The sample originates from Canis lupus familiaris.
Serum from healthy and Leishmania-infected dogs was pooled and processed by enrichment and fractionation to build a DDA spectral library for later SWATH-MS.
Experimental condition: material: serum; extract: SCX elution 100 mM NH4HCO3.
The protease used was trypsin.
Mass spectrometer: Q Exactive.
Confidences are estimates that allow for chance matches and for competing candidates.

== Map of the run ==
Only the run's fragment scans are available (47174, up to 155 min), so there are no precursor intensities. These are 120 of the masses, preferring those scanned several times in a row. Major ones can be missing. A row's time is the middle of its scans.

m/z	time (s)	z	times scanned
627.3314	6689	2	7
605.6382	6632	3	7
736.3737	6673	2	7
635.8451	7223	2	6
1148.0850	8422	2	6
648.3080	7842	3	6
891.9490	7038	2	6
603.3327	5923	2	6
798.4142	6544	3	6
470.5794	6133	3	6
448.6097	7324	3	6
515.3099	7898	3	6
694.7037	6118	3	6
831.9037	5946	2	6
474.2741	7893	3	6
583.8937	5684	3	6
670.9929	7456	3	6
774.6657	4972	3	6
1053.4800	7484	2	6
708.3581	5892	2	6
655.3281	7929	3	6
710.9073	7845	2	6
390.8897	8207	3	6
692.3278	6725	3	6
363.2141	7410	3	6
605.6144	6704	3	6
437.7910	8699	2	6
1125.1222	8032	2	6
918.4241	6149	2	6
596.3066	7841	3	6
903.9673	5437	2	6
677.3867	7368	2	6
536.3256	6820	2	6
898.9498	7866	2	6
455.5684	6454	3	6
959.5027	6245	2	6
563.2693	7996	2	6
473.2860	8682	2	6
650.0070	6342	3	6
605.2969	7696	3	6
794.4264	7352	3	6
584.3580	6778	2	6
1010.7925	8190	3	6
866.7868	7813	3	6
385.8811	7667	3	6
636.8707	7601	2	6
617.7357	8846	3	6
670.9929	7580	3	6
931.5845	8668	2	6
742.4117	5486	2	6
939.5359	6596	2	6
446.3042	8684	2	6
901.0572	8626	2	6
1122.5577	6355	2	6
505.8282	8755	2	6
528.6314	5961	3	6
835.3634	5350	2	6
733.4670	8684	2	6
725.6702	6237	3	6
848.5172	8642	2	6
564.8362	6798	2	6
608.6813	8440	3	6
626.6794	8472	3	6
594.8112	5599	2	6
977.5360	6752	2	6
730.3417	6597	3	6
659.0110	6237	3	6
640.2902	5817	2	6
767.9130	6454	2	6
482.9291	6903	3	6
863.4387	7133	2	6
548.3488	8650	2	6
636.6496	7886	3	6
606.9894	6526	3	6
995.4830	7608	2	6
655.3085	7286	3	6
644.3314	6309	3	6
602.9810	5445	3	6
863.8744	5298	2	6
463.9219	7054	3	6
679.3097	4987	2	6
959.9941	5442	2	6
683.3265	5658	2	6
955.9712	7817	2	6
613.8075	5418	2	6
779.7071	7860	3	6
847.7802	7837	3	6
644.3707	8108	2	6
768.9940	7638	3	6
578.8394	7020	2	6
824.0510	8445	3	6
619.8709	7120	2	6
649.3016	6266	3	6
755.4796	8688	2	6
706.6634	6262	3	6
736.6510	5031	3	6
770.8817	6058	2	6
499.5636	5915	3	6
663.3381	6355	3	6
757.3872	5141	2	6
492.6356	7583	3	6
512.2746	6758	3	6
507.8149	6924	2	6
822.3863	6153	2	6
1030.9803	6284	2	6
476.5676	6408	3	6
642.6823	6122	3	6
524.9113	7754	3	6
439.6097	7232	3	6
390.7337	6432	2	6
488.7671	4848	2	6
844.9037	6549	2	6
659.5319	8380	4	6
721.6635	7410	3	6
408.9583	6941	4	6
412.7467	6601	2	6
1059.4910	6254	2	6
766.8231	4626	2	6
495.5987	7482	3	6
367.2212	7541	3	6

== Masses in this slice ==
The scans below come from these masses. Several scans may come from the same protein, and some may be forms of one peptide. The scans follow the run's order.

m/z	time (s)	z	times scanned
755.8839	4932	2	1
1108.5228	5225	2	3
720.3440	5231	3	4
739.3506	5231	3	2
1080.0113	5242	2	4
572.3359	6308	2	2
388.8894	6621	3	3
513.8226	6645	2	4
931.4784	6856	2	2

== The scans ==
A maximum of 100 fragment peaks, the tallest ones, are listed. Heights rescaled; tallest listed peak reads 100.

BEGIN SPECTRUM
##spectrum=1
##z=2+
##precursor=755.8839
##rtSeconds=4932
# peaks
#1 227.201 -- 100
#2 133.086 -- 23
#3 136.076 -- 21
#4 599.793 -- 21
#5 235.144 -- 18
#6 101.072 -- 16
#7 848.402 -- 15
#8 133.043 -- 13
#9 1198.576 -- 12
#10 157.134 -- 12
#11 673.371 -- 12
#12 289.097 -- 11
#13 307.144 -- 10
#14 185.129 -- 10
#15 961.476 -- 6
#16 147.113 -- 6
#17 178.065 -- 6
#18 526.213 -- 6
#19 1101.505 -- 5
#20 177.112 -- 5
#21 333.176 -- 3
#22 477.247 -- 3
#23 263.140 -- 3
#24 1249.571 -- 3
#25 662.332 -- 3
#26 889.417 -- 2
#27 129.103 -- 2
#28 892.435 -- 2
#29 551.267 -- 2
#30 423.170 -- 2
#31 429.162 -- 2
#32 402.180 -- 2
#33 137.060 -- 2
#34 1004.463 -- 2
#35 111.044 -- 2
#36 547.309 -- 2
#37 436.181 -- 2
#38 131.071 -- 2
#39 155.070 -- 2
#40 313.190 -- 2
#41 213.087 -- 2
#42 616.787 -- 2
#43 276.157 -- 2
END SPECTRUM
Potential peptides:
#1 ALQPPDSEPVGIC(+57.02)K (confidence 99%)
Fragment annotation: 101.07 Q immonium, 129.10 y1-H2O, 133.04 C(cam) immonium, 147.11 y1, 157.13 a2, 185.13 b2, 307.14 y2, 313.19 b3, 429.16 int PDSE, 477.25 y4, 526.21 int PPDSE, 551.27 y10^2, 599.79 y11^2, 673.37 y6, 1004.46 y9, 1198.58 y11

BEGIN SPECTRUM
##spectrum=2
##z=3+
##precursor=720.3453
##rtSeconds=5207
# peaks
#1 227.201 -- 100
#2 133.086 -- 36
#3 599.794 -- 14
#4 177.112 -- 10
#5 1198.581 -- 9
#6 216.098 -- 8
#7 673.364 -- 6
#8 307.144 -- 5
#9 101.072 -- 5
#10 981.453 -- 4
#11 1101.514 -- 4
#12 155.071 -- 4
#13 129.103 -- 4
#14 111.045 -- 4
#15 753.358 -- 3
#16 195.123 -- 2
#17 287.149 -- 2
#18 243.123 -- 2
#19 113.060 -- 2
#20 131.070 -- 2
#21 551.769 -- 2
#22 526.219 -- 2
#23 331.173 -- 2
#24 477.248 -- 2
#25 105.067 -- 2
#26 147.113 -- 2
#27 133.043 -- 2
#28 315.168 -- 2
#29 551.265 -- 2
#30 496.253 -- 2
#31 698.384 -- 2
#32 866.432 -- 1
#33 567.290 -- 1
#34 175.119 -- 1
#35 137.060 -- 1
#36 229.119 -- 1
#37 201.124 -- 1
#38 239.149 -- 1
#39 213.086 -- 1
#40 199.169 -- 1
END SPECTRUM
Compared with scan 1, the neutral mass is about 648.26 Da heavier. Recurring here: that scan's y1, y2, y4, y6, y10^2, y11 and y11^2.
Potential peptides:
#1 SQVSSC(+57.02)ALQPPDSEPVGIC(+57.02)K (confidence 90%)
Fragment annotation: 101.07 Q immonium, 129.10 y1-H2O, 133.04 C(cam) immonium, 147.11 y1, 216.10 b2, 307.14 y2, 315.17 b3, 477.25 y4, 526.22 int PPDSE, 551.27 y10^2, 551.77 y10^2 M+1, 599.79 y11^2, 673.36 y6, 1101.51 y10, 1198.58 y11

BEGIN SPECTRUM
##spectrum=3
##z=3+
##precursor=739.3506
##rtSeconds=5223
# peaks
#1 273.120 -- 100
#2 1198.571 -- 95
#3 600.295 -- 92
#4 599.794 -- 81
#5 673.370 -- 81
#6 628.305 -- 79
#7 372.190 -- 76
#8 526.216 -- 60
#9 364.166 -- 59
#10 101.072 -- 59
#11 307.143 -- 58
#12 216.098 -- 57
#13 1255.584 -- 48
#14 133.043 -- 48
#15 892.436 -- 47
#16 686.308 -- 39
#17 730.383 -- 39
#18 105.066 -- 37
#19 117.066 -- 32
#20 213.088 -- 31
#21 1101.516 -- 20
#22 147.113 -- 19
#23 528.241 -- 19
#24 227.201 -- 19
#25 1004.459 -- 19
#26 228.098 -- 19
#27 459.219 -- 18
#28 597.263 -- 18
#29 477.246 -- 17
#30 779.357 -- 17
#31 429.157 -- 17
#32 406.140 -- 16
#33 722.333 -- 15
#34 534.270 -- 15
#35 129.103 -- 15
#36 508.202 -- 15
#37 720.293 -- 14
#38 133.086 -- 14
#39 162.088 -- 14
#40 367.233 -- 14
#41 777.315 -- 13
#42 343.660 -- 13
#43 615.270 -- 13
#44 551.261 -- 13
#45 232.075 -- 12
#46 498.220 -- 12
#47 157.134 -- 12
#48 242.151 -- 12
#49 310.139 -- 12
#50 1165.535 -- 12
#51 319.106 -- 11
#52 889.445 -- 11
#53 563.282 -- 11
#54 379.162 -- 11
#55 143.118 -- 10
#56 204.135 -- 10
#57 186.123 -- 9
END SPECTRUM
Compared with scan 2, this peptide measures about 57.02 Da heavier. Shared peaks include scan 2's y1, y2, y4, y6, y10, y10^2, y11 and y11^2. Moved by the same mass: scan 2's b2 to 273.12, b3 to 372.19.
Potential peptides:
#1 (+57.02)-SQVSSC(+57.02)ALQPPDSEPVGIC(+57.02)K (confidence 70%)
#2 something unlisted (confidence 30%)
Fragment annotation: 101.07 Q immonium, 117.07 a1, 129.10 y1-H2O, 133.04 C(cam) immonium, 147.11 y1, 273.12 b2, 307.14 y2, 310.14 int PPD, 319.11 int SC(+57.02)A, 367.23 int PVGI, 372.19 b3, 406.14 int SSC(+57.02)A, 459.22 b4, 477.25 y4, 526.22 int PPDSE, 528.24 b5-H2O, 551.26 y10^2, 599.79 y11^2, 600.30 y11^2 M+1, 673.37 y6, 777.32 b7, 889.45 y8, 1004.46 y9, 1101.52 y10, 1198.57 y11

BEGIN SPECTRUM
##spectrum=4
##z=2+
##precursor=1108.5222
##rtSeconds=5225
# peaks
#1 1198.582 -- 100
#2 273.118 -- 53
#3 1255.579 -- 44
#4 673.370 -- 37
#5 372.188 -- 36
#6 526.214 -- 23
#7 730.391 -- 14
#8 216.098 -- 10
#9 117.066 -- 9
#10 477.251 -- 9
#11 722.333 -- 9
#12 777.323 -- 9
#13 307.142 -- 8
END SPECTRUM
Potential peptides:
#1 (+57.02)-SQVSSC(+57.02)ALQPPDSEPVGIC(+57.02)K (confidence 40%)
#2 something unlisted (confidence 60%)
Fragment annotation: 117.07 a1, 273.12 b2, 307.14 y2, 372.19 b3, 477.25 y4, 526.21 int PPDSE, 673.37 y6, 777.32 b7, 1198.58 y11

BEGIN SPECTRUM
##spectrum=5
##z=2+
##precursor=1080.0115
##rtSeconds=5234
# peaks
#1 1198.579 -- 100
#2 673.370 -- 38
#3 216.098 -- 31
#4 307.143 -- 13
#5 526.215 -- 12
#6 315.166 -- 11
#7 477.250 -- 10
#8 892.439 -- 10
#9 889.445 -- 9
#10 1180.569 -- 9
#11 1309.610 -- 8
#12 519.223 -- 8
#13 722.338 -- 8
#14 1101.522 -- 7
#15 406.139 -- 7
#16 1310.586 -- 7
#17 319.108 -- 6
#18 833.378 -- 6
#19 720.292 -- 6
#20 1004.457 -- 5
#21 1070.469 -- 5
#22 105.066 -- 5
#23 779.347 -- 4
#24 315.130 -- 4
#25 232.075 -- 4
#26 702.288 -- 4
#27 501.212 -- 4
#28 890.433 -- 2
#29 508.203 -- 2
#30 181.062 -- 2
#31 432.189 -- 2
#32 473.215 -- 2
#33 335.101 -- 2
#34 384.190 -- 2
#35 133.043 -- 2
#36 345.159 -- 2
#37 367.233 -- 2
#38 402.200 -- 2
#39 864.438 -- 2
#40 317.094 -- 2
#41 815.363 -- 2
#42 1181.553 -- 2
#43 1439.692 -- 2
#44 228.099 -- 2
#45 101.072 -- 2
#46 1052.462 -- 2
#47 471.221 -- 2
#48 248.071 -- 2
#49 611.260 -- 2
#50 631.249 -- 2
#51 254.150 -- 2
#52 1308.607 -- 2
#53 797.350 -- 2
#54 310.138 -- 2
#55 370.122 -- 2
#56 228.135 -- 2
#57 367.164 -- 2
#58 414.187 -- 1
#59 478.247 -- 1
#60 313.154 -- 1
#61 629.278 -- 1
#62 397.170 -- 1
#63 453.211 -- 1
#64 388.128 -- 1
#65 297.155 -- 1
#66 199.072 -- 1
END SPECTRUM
Same neutral mass as scan 2, in a different charge state and at about the same time. Shared peaks include that scan's b2, b3, y2, y4, y6, y10 and y11.
Potential peptides:
#1 SQVSSC(+57.02)ALQPPDSEPVGIC(+57.02)K (confidence 99%)
Fragment annotation: 101.07 Q immonium, 133.04 C(cam) immonium, 199.07 b2-NH3, 216.10 b2, 228.14 int QV, 232.08 int C(+57.02)A, 248.07 int SC(+57.02), 254.15 int PVG, 297.16 b3-H2O, 307.14 y2, 310.14 int PPD, 315.17 b3, 317.09 int SSC(+57.02)-H2O, 319.11 int SC(+57.02)A, 335.10 int SSC(+57.02), 345.16 int C(+57.02)AL, 367.23 int PVGI, 384.19 b4-H2O, 397.17 int PPDS, 402.20 b4, 406.14 int SSC(+57.02)A, 432.19 int SC(+57.02)AL, 471.22 b5-H2O, 473.22 int C(+57.02)ALQ, 477.25 y4, 526.22 int PPDSE, 631.25 b6-H2O, 673.37 y6, 702.29 b7-H2O, 720.29 b7, 833.38 b8, 889.45 y8, 1101.52 y10, 1180.57 y11-H2O, 1181.55 y11-NH3, 1198.58 y11, 1309.61 y12-NH3

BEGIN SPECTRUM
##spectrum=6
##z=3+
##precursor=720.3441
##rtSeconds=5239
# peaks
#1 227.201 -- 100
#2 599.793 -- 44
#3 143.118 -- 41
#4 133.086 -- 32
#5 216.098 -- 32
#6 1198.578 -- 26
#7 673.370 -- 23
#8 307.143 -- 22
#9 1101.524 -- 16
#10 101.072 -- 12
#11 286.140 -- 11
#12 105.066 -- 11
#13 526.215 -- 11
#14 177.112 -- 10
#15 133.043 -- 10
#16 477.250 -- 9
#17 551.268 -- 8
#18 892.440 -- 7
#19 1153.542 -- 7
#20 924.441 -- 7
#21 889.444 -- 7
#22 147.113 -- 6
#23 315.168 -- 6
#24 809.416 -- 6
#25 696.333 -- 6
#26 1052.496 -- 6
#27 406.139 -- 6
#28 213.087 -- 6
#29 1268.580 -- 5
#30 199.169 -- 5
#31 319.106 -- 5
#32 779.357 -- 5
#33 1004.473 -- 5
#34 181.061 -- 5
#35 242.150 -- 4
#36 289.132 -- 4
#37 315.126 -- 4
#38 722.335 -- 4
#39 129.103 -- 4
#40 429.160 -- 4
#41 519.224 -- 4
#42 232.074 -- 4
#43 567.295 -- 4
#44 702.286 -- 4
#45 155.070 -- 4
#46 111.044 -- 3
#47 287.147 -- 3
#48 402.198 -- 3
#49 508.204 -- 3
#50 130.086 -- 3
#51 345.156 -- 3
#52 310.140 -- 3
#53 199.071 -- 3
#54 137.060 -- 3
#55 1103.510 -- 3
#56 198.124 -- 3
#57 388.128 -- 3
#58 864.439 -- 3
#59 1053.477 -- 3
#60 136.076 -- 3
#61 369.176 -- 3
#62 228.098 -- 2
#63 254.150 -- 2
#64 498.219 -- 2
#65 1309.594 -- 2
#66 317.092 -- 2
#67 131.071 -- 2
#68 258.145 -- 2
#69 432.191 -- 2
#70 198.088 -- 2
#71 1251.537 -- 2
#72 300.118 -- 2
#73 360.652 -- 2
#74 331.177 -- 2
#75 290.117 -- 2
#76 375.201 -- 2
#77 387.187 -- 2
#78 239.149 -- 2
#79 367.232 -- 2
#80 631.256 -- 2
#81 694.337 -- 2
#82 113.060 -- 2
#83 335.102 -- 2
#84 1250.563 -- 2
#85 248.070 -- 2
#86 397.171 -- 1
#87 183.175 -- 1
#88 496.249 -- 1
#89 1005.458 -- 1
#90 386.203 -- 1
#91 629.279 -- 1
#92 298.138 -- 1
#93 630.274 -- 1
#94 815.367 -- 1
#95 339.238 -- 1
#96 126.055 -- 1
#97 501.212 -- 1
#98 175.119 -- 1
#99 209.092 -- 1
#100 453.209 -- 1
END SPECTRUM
Same neutral mass as scan 5, in a different charge state and at about the same time. Shared peaks include that scan's b3, b4, y2, y4, y6, y8, y10 and y11.
Potential peptides:
#1 SQVSSC(+57.02)ALQPPDSEPVGIC(+57.02)K (confidence 99%)
Fragment annotation: 101.07 Q immonium, 129.10 y1-H2O, 130.09 y1-NH3, 133.04 C(cam) immonium, 147.11 y1, 198.09 b2-H2O, 199.07 b2-NH3, 216.10 b2, 254.15 int PVG, 289.13 y2-H2O, 290.12 y2-NH3, 298.14 b3-NH3, 300.12 int PDS, 307.14 y2, 310.14 int PPD, 315.17 b3, 317.09 int SSC(+57.02)-H2O, 319.11 int SC(+57.02)A, 335.10 int SSC(+57.02), 367.23 int PVGI, 397.17 int PPDS, 402.20 b4, 406.14 int SSC(+57.02)A, 429.16 int PDSE, 432.19 int SC(+57.02)AL, 477.25 y4, 526.22 int PPDSE, 551.27 y10^2, 599.79 y11^2, 631.26 b6-H2O, 673.37 y6, 702.29 b7-H2O, 815.37 b8-H2O, 889.44 y8, 1004.47 y9, 1101.52 y10, 1198.58 y11

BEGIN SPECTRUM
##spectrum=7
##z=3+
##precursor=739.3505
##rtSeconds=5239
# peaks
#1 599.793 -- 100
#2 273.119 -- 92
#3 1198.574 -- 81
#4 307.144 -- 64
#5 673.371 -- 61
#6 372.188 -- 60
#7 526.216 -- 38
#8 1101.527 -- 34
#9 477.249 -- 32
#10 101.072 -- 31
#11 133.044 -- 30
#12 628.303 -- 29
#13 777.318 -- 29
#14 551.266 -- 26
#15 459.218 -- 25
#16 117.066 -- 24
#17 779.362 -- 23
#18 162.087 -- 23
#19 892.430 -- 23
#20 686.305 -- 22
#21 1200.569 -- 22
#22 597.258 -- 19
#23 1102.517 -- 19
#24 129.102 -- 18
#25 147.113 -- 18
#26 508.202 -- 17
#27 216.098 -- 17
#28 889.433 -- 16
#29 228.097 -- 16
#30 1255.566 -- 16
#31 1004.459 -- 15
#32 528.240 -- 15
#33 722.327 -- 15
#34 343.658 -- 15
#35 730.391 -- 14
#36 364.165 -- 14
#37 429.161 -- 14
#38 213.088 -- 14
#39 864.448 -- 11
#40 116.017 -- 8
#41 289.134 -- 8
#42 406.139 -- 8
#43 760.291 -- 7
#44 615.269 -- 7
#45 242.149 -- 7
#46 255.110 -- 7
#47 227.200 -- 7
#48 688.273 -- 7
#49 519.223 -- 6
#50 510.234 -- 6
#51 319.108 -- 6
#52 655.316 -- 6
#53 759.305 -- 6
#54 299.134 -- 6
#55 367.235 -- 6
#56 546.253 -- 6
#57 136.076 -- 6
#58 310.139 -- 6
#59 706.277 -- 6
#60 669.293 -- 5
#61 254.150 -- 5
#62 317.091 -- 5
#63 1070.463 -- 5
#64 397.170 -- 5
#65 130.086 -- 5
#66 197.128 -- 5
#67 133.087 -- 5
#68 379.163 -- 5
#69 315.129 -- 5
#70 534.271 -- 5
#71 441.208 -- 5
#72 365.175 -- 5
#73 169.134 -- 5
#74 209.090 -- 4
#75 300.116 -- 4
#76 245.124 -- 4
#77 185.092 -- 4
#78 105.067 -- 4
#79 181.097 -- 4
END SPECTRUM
Against scan 2, this peptide measures about 57.02 Da heavier. Recurring here: scan 2's y1, y2, y4, y6, y10, y10^2, y11 and y11^2. Shifted by that mass: that scan's b2 to 273.12, b3 to 372.19.
Potential peptides:
#1 (+57.02)-SQVSSC(+57.02)ALQPPDSEPVGIC(+57.02)K (confidence 75%)
#2 something unlisted (confidence 25%)
Fragment annotation: 101.07 Q immonium, 117.07 a1, 129.10 y1-H2O, 130.09 y1-NH3, 133.04 C(cam) immonium, 147.11 y1, 169.13 int PV-CO, 185.09 int PD-CO, 197.13 int PV, 213.09 int PD, 242.15 int LQ, 245.12 a2, 254.15 int PVG, 255.11 b2-H2O, 273.12 b2, 289.13 y2-H2O, 307.14 y2, 310.14 int PPD, 319.11 int SC(+57.02)A, 367.24 int PVGI, 372.19 b3, 397.17 int PPDS, 406.14 int SSC(+57.02)A, 429.16 int PDSE, 441.21 b4-H2O, 459.22 b4, 477.25 y4, 526.22 int PPDSE, 528.24 b5-H2O, 546.25 b5, 551.27 y10^2, 599.79 y11^2, 655.32 y12-NH3^2, 673.37 y6, 688.27 b6-H2O, 706.28 b6, 759.31 b7-H2O, 760.29 b7-NH3, 777.32 b7, 889.43 y8, 1004.46 y9, 1101.53 y10, 1198.57 y11

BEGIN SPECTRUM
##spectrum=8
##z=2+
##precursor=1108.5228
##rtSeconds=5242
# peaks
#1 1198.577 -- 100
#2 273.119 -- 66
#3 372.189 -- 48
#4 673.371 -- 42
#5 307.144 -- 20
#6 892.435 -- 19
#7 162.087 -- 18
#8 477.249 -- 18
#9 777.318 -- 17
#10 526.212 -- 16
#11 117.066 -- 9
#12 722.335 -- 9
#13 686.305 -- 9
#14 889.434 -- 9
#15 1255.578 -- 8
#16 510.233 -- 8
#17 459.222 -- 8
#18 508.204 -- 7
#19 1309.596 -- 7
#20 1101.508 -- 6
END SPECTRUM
Relative to scan 2, this peptide measures about 57.02 Da heavier. The peaks in common include that scan's y2, y4, y6 and y11. Shifted by that mass: that scan's b2 to 273.12, b3 to 372.19.
Potential peptides:
#1 (+57.02)-SQVSSC(+57.02)ALQPPDSEPVGIC(+57.02)K (confidence 75%)
#2 something unlisted (confidence 25%)
Fragment annotation: 117.07 a1, 273.12 b2, 307.14 y2, 372.19 b3, 459.22 b4, 477.25 y4, 526.21 int PPDSE, 673.37 y6, 777.32 b7, 889.43 y8, 1198.58 y11, 1309.60 b12-H2O

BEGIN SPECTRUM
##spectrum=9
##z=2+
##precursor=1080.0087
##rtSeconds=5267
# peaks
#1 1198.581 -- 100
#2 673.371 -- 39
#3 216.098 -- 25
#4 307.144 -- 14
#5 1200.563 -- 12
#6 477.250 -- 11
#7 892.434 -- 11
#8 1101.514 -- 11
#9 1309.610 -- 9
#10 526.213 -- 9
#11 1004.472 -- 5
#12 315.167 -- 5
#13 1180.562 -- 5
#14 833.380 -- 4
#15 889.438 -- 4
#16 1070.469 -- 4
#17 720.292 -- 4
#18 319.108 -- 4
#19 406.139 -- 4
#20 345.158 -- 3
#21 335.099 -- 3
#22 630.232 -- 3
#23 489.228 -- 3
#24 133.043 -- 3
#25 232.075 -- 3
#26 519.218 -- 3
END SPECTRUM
Same precursor as scan 5. Recurring here: that scan's b7, b8, y2, y4, y6, y8, y10 and y11.
Potential peptides:
#1 SQVSSC(+57.02)ALQPPDSEPVGIC(+57.02)K (confidence 99%)
Fragment annotation: 133.04 C(cam) immonium, 216.10 b2, 232.08 int C(+57.02)A, 307.14 y2, 315.17 b3, 319.11 int SC(+57.02)A, 335.10 int SSC(+57.02), 345.16 int C(+57.02)AL, 406.14 int SSC(+57.02)A, 477.25 y4, 489.23 b5, 526.21 int PPDSE, 673.37 y6, 720.29 b7, 833.38 b8, 889.44 y8, 1004.47 y9, 1101.51 y10, 1180.56 y11-H2O, 1198.58 y11, 1309.61 y12-NH3

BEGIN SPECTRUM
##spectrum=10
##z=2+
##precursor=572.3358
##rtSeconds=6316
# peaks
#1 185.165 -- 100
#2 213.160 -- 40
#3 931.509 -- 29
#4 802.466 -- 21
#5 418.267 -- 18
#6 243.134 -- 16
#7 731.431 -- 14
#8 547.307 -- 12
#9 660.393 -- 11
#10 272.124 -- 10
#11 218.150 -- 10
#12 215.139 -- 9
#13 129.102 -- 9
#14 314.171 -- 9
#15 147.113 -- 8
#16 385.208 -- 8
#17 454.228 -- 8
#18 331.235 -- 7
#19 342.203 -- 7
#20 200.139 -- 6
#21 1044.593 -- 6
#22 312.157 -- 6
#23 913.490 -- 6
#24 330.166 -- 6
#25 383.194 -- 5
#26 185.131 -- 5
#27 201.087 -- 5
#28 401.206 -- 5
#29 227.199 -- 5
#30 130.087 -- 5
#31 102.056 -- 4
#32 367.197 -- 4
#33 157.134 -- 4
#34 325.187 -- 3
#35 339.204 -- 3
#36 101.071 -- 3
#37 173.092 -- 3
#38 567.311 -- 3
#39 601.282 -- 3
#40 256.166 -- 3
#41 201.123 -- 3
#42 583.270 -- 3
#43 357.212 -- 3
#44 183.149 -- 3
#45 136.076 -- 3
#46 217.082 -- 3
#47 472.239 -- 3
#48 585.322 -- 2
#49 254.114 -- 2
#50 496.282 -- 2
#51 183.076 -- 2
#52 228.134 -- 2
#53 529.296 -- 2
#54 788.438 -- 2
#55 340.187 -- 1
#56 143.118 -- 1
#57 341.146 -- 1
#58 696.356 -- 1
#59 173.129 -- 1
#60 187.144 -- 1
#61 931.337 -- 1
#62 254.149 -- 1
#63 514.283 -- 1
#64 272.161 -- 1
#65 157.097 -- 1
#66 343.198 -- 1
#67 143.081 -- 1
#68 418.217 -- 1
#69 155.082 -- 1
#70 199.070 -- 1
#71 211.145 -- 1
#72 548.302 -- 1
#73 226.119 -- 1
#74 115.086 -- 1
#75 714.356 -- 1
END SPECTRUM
Potential peptides:
#1 VLEAALESLAK (confidence 99%)
Fragment annotation: 102.06 E immonium, 115.09 int AA-CO, 129.10 y1-H2O, 130.09 y1-NH3, 143.08 int AA, 147.11 y1, 157.13 int AL-CO, 173.09 int EA-CO, 183.08 int EA-H2O, 185.13 int AL, 185.17 a2, 199.07 int ES-H2O, 200.14 y2-H2O, 201.09 int EA, 201.12 y2-NH3, 213.16 b2, 215.14 int LE-CO, 217.08 int ES, 218.15 y2, 243.13 int LE, 254.11 int EAA-H2O, 254.15 int SLA-H2O, 256.17 int AAL, 272.12 int EAA, 272.16 int SLA, 312.16 int LES-H2O, 314.17 int LEA, 330.17 int LES, 331.24 y3, 342.20 b3, 357.21 y7-H2O^2, 385.21 int LEAA, 401.21 int ALES, 418.27 y4, 514.28 y10-NH3^2, 529.30 y5-H2O, 547.31 y5, 660.39 y6, 731.43 y7, 802.47 y8, 931.51 y9, 1044.59 y10

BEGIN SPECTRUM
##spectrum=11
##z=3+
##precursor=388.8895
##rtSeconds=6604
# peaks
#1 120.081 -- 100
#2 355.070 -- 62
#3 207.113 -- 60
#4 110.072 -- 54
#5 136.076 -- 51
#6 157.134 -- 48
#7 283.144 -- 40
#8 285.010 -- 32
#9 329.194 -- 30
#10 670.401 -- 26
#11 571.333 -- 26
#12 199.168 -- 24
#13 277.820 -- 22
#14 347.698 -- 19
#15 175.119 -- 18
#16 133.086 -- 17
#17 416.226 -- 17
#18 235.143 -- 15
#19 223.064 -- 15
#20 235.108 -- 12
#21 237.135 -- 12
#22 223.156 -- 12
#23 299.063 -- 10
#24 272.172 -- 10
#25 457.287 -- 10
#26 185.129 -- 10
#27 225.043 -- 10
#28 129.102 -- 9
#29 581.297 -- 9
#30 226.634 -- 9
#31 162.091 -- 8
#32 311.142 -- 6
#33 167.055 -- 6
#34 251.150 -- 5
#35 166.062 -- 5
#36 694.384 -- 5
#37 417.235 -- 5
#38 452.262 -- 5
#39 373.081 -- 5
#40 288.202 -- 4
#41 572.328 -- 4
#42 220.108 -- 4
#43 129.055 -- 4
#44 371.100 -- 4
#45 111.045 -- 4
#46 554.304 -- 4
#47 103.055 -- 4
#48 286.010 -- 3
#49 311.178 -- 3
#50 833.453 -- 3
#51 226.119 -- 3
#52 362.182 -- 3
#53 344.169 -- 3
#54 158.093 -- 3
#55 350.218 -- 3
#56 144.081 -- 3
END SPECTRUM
Potential peptides:
#1 ALFYVNKPGR (confidence 99%)
Fragment annotation: 120.08 F immonium, 136.08 Y immonium, 157.13 a2, 158.09 y1-NH3, 175.12 y1, 185.13 b2, 329.19 y3, 417.24 y7^2, 457.29 y4, 554.30 y5-NH3, 571.33 y5, 670.40 y6

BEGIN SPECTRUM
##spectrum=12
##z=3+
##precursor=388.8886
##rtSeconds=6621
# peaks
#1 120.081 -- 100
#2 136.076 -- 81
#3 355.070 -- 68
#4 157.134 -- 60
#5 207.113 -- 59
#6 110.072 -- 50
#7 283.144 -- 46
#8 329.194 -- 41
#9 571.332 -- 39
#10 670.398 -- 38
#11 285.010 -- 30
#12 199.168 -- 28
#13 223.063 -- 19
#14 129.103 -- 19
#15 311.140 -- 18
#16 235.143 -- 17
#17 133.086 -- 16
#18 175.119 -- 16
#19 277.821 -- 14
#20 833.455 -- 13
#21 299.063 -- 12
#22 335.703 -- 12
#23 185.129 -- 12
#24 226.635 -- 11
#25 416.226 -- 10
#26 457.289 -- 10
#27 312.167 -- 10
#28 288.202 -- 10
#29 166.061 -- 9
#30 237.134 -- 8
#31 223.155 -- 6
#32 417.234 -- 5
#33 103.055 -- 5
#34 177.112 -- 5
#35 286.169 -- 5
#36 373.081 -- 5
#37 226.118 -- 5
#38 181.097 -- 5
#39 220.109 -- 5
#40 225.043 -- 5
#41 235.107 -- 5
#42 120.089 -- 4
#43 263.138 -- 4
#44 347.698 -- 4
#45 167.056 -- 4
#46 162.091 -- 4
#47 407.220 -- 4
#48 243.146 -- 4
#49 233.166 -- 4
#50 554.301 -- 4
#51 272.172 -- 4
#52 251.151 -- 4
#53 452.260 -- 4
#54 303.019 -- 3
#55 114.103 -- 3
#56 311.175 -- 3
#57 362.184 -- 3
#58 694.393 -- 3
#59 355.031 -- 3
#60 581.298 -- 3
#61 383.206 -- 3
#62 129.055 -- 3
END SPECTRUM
Same precursor as scan 11 and at about the same time. Recurring here: that scan's b2, y1, y3, y4, y5, y6 and y7^2.
Potential peptides:
#1 ALFYVNKPGR (confidence 99%)
Fragment annotation: 120.08 F immonium, 136.08 Y immonium, 157.13 a2, 175.12 y1, 185.13 b2, 235.14 int YV-CO, 243.15 int NK, 263.14 int YV, 283.14 int FY-CO, 286.17 y5^2, 311.14 int FY, 312.17 y3-NH3, 329.19 y3, 335.70 y6^2, 417.23 y7^2, 457.29 y4, 554.30 y5-NH3, 571.33 y5, 670.40 y6, 833.46 y7

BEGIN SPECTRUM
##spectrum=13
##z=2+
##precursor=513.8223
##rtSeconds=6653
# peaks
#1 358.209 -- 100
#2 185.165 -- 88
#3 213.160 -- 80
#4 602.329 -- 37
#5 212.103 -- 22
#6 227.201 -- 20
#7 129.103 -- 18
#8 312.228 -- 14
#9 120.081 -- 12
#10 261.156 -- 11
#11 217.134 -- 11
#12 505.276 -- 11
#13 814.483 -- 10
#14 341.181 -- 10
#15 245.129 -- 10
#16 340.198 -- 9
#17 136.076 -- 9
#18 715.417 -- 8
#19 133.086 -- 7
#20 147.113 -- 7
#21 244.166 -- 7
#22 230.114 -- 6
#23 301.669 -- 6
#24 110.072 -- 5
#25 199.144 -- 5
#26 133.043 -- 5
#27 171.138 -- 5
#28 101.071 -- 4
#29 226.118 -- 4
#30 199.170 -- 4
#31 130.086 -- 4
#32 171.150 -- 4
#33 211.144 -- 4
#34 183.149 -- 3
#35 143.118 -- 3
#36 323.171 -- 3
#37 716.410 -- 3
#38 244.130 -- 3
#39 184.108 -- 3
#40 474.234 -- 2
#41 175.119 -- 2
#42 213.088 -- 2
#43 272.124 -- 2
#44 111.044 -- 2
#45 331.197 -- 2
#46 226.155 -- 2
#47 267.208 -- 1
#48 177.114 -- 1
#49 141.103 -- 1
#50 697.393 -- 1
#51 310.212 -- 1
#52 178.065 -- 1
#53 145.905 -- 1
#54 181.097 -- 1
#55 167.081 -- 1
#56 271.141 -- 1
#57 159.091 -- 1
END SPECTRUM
Potential peptides:
#1 LVVLPFPNK (confidence 99%)
Fragment annotation: 120.08 F immonium, 129.10 y1-H2O, 130.09 y1-NH3, 147.11 y1, 171.15 int VV-CO, 183.15 int LP-CO, 184.11 int PN-CO, 185.17 a2, 199.14 int VV, 211.14 int LP, 212.10 int PN, 213.16 b2, 217.13 int PF-CO, 244.13 y2-NH3, 245.13 int PF, 261.16 y2, 301.67 y5^2, 310.21 int VLP, 312.23 b3, 340.20 y3-H2O, 341.18 y3-NH3, 358.21 y3, 505.28 y4, 602.33 y5, 715.42 y6, 814.48 y7

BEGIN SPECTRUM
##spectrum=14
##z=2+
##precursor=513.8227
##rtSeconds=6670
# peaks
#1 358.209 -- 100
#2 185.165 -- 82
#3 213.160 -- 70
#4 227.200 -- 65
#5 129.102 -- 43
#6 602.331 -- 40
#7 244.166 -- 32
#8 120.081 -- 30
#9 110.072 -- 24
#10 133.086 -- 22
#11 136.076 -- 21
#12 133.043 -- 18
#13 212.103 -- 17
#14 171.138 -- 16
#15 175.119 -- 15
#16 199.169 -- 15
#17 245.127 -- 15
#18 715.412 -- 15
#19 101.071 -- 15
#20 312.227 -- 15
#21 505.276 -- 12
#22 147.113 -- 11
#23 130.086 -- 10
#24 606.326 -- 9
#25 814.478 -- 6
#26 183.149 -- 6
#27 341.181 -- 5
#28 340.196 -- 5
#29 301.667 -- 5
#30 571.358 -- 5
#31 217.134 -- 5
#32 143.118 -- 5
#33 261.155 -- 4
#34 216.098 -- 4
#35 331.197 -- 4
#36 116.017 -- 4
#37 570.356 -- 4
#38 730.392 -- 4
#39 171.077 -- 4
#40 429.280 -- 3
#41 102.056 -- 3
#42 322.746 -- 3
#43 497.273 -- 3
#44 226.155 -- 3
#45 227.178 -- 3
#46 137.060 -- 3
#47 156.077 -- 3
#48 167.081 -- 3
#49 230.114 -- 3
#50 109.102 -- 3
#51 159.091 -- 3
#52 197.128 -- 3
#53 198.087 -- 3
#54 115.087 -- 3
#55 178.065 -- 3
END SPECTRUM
Same precursor as scan 13 and at about the same time. The peaks in common include that scan's y1, y2, y3, y4, y5, y5^2, y6 and y7.
Potential peptides:
#1 LVVLPFPNK (confidence 99%)
Fragment annotation: 120.08 F immonium, 129.10 y1-H2O, 130.09 y1-NH3, 147.11 y1, 185.17 a2, 212.10 int PN, 213.16 b2, 217.13 int PF-CO, 245.13 int PF, 261.16 y2, 301.67 y5^2, 312.23 b3, 340.20 y3-H2O, 341.18 y3-NH3, 358.21 y3, 505.28 y4, 602.33 y5, 715.41 y6, 814.48 y7
Probably mixed in: KSQLIC(+57.02)QAAGFSPK, charge 3, m/z 512.28; its peaks: 244.17 y2, 331.20 y3, 570.36 b5, 606.33 y6, 730.39 b6

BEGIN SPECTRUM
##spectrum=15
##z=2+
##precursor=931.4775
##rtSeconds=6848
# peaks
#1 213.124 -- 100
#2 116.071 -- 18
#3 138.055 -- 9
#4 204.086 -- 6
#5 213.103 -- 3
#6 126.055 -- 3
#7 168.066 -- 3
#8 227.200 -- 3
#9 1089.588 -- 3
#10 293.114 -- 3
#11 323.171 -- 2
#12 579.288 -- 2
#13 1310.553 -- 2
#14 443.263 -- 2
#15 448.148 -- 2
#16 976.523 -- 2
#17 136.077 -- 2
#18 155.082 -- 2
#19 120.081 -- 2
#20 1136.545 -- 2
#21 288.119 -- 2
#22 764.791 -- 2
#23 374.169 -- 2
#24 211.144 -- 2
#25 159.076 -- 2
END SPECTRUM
Potential peptides:
#1 SAEC(+57.02)PGPAQQGNLLILPP (confidence 90%)
Fragment annotation: 116.07 y1, 155.08 int PG, 159.08 b2, 211.14 int LP, 213.12 y2, 288.12 b3, 323.17 int PGPA, 448.15 b4, 579.29 int PGPAQQ

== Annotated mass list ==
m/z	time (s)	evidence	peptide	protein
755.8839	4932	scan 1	ALQPPDSEPVGIC(+57.02)K	FETUB
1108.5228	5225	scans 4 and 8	(+57.02)-SQVSSC(+57.02)ALQPPDSEPVGIC(+57.02)K (uncertain)	FETUB, if the peptide is right
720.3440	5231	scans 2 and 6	SQVSSC(+57.02)ALQPPDSEPVGIC(+57.02)K	FETUB
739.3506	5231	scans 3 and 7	(+57.02)-SQVSSC(+57.02)ALQPPDSEPVGIC(+57.02)K (uncertain)	FETUB, if the peptide is right
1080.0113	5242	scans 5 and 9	SQVSSC(+57.02)ALQPPDSEPVGIC(+57.02)K	FETUB
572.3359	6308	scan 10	VLEAALESLAK	FETUB
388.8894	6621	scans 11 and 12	ALFYVNKPGR	FETUB
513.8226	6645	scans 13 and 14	LVVLPFPNK	FETUB
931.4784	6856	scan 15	SAEC(+57.02)PGPAQQGNLLILPP	FETUB

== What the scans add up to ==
- Scans 1, 2, 5, 6, 9, 10, 11, 12, 13, 14 and 15: 6 peptides of Fetuin B (FETUB, A0A8C0NZ33). These scans cover residues 118-127, 166-176, 218-237, 356-364 and 368-385 of its 385 residues. Scans 3, 4, 7 and 8 may belong here too.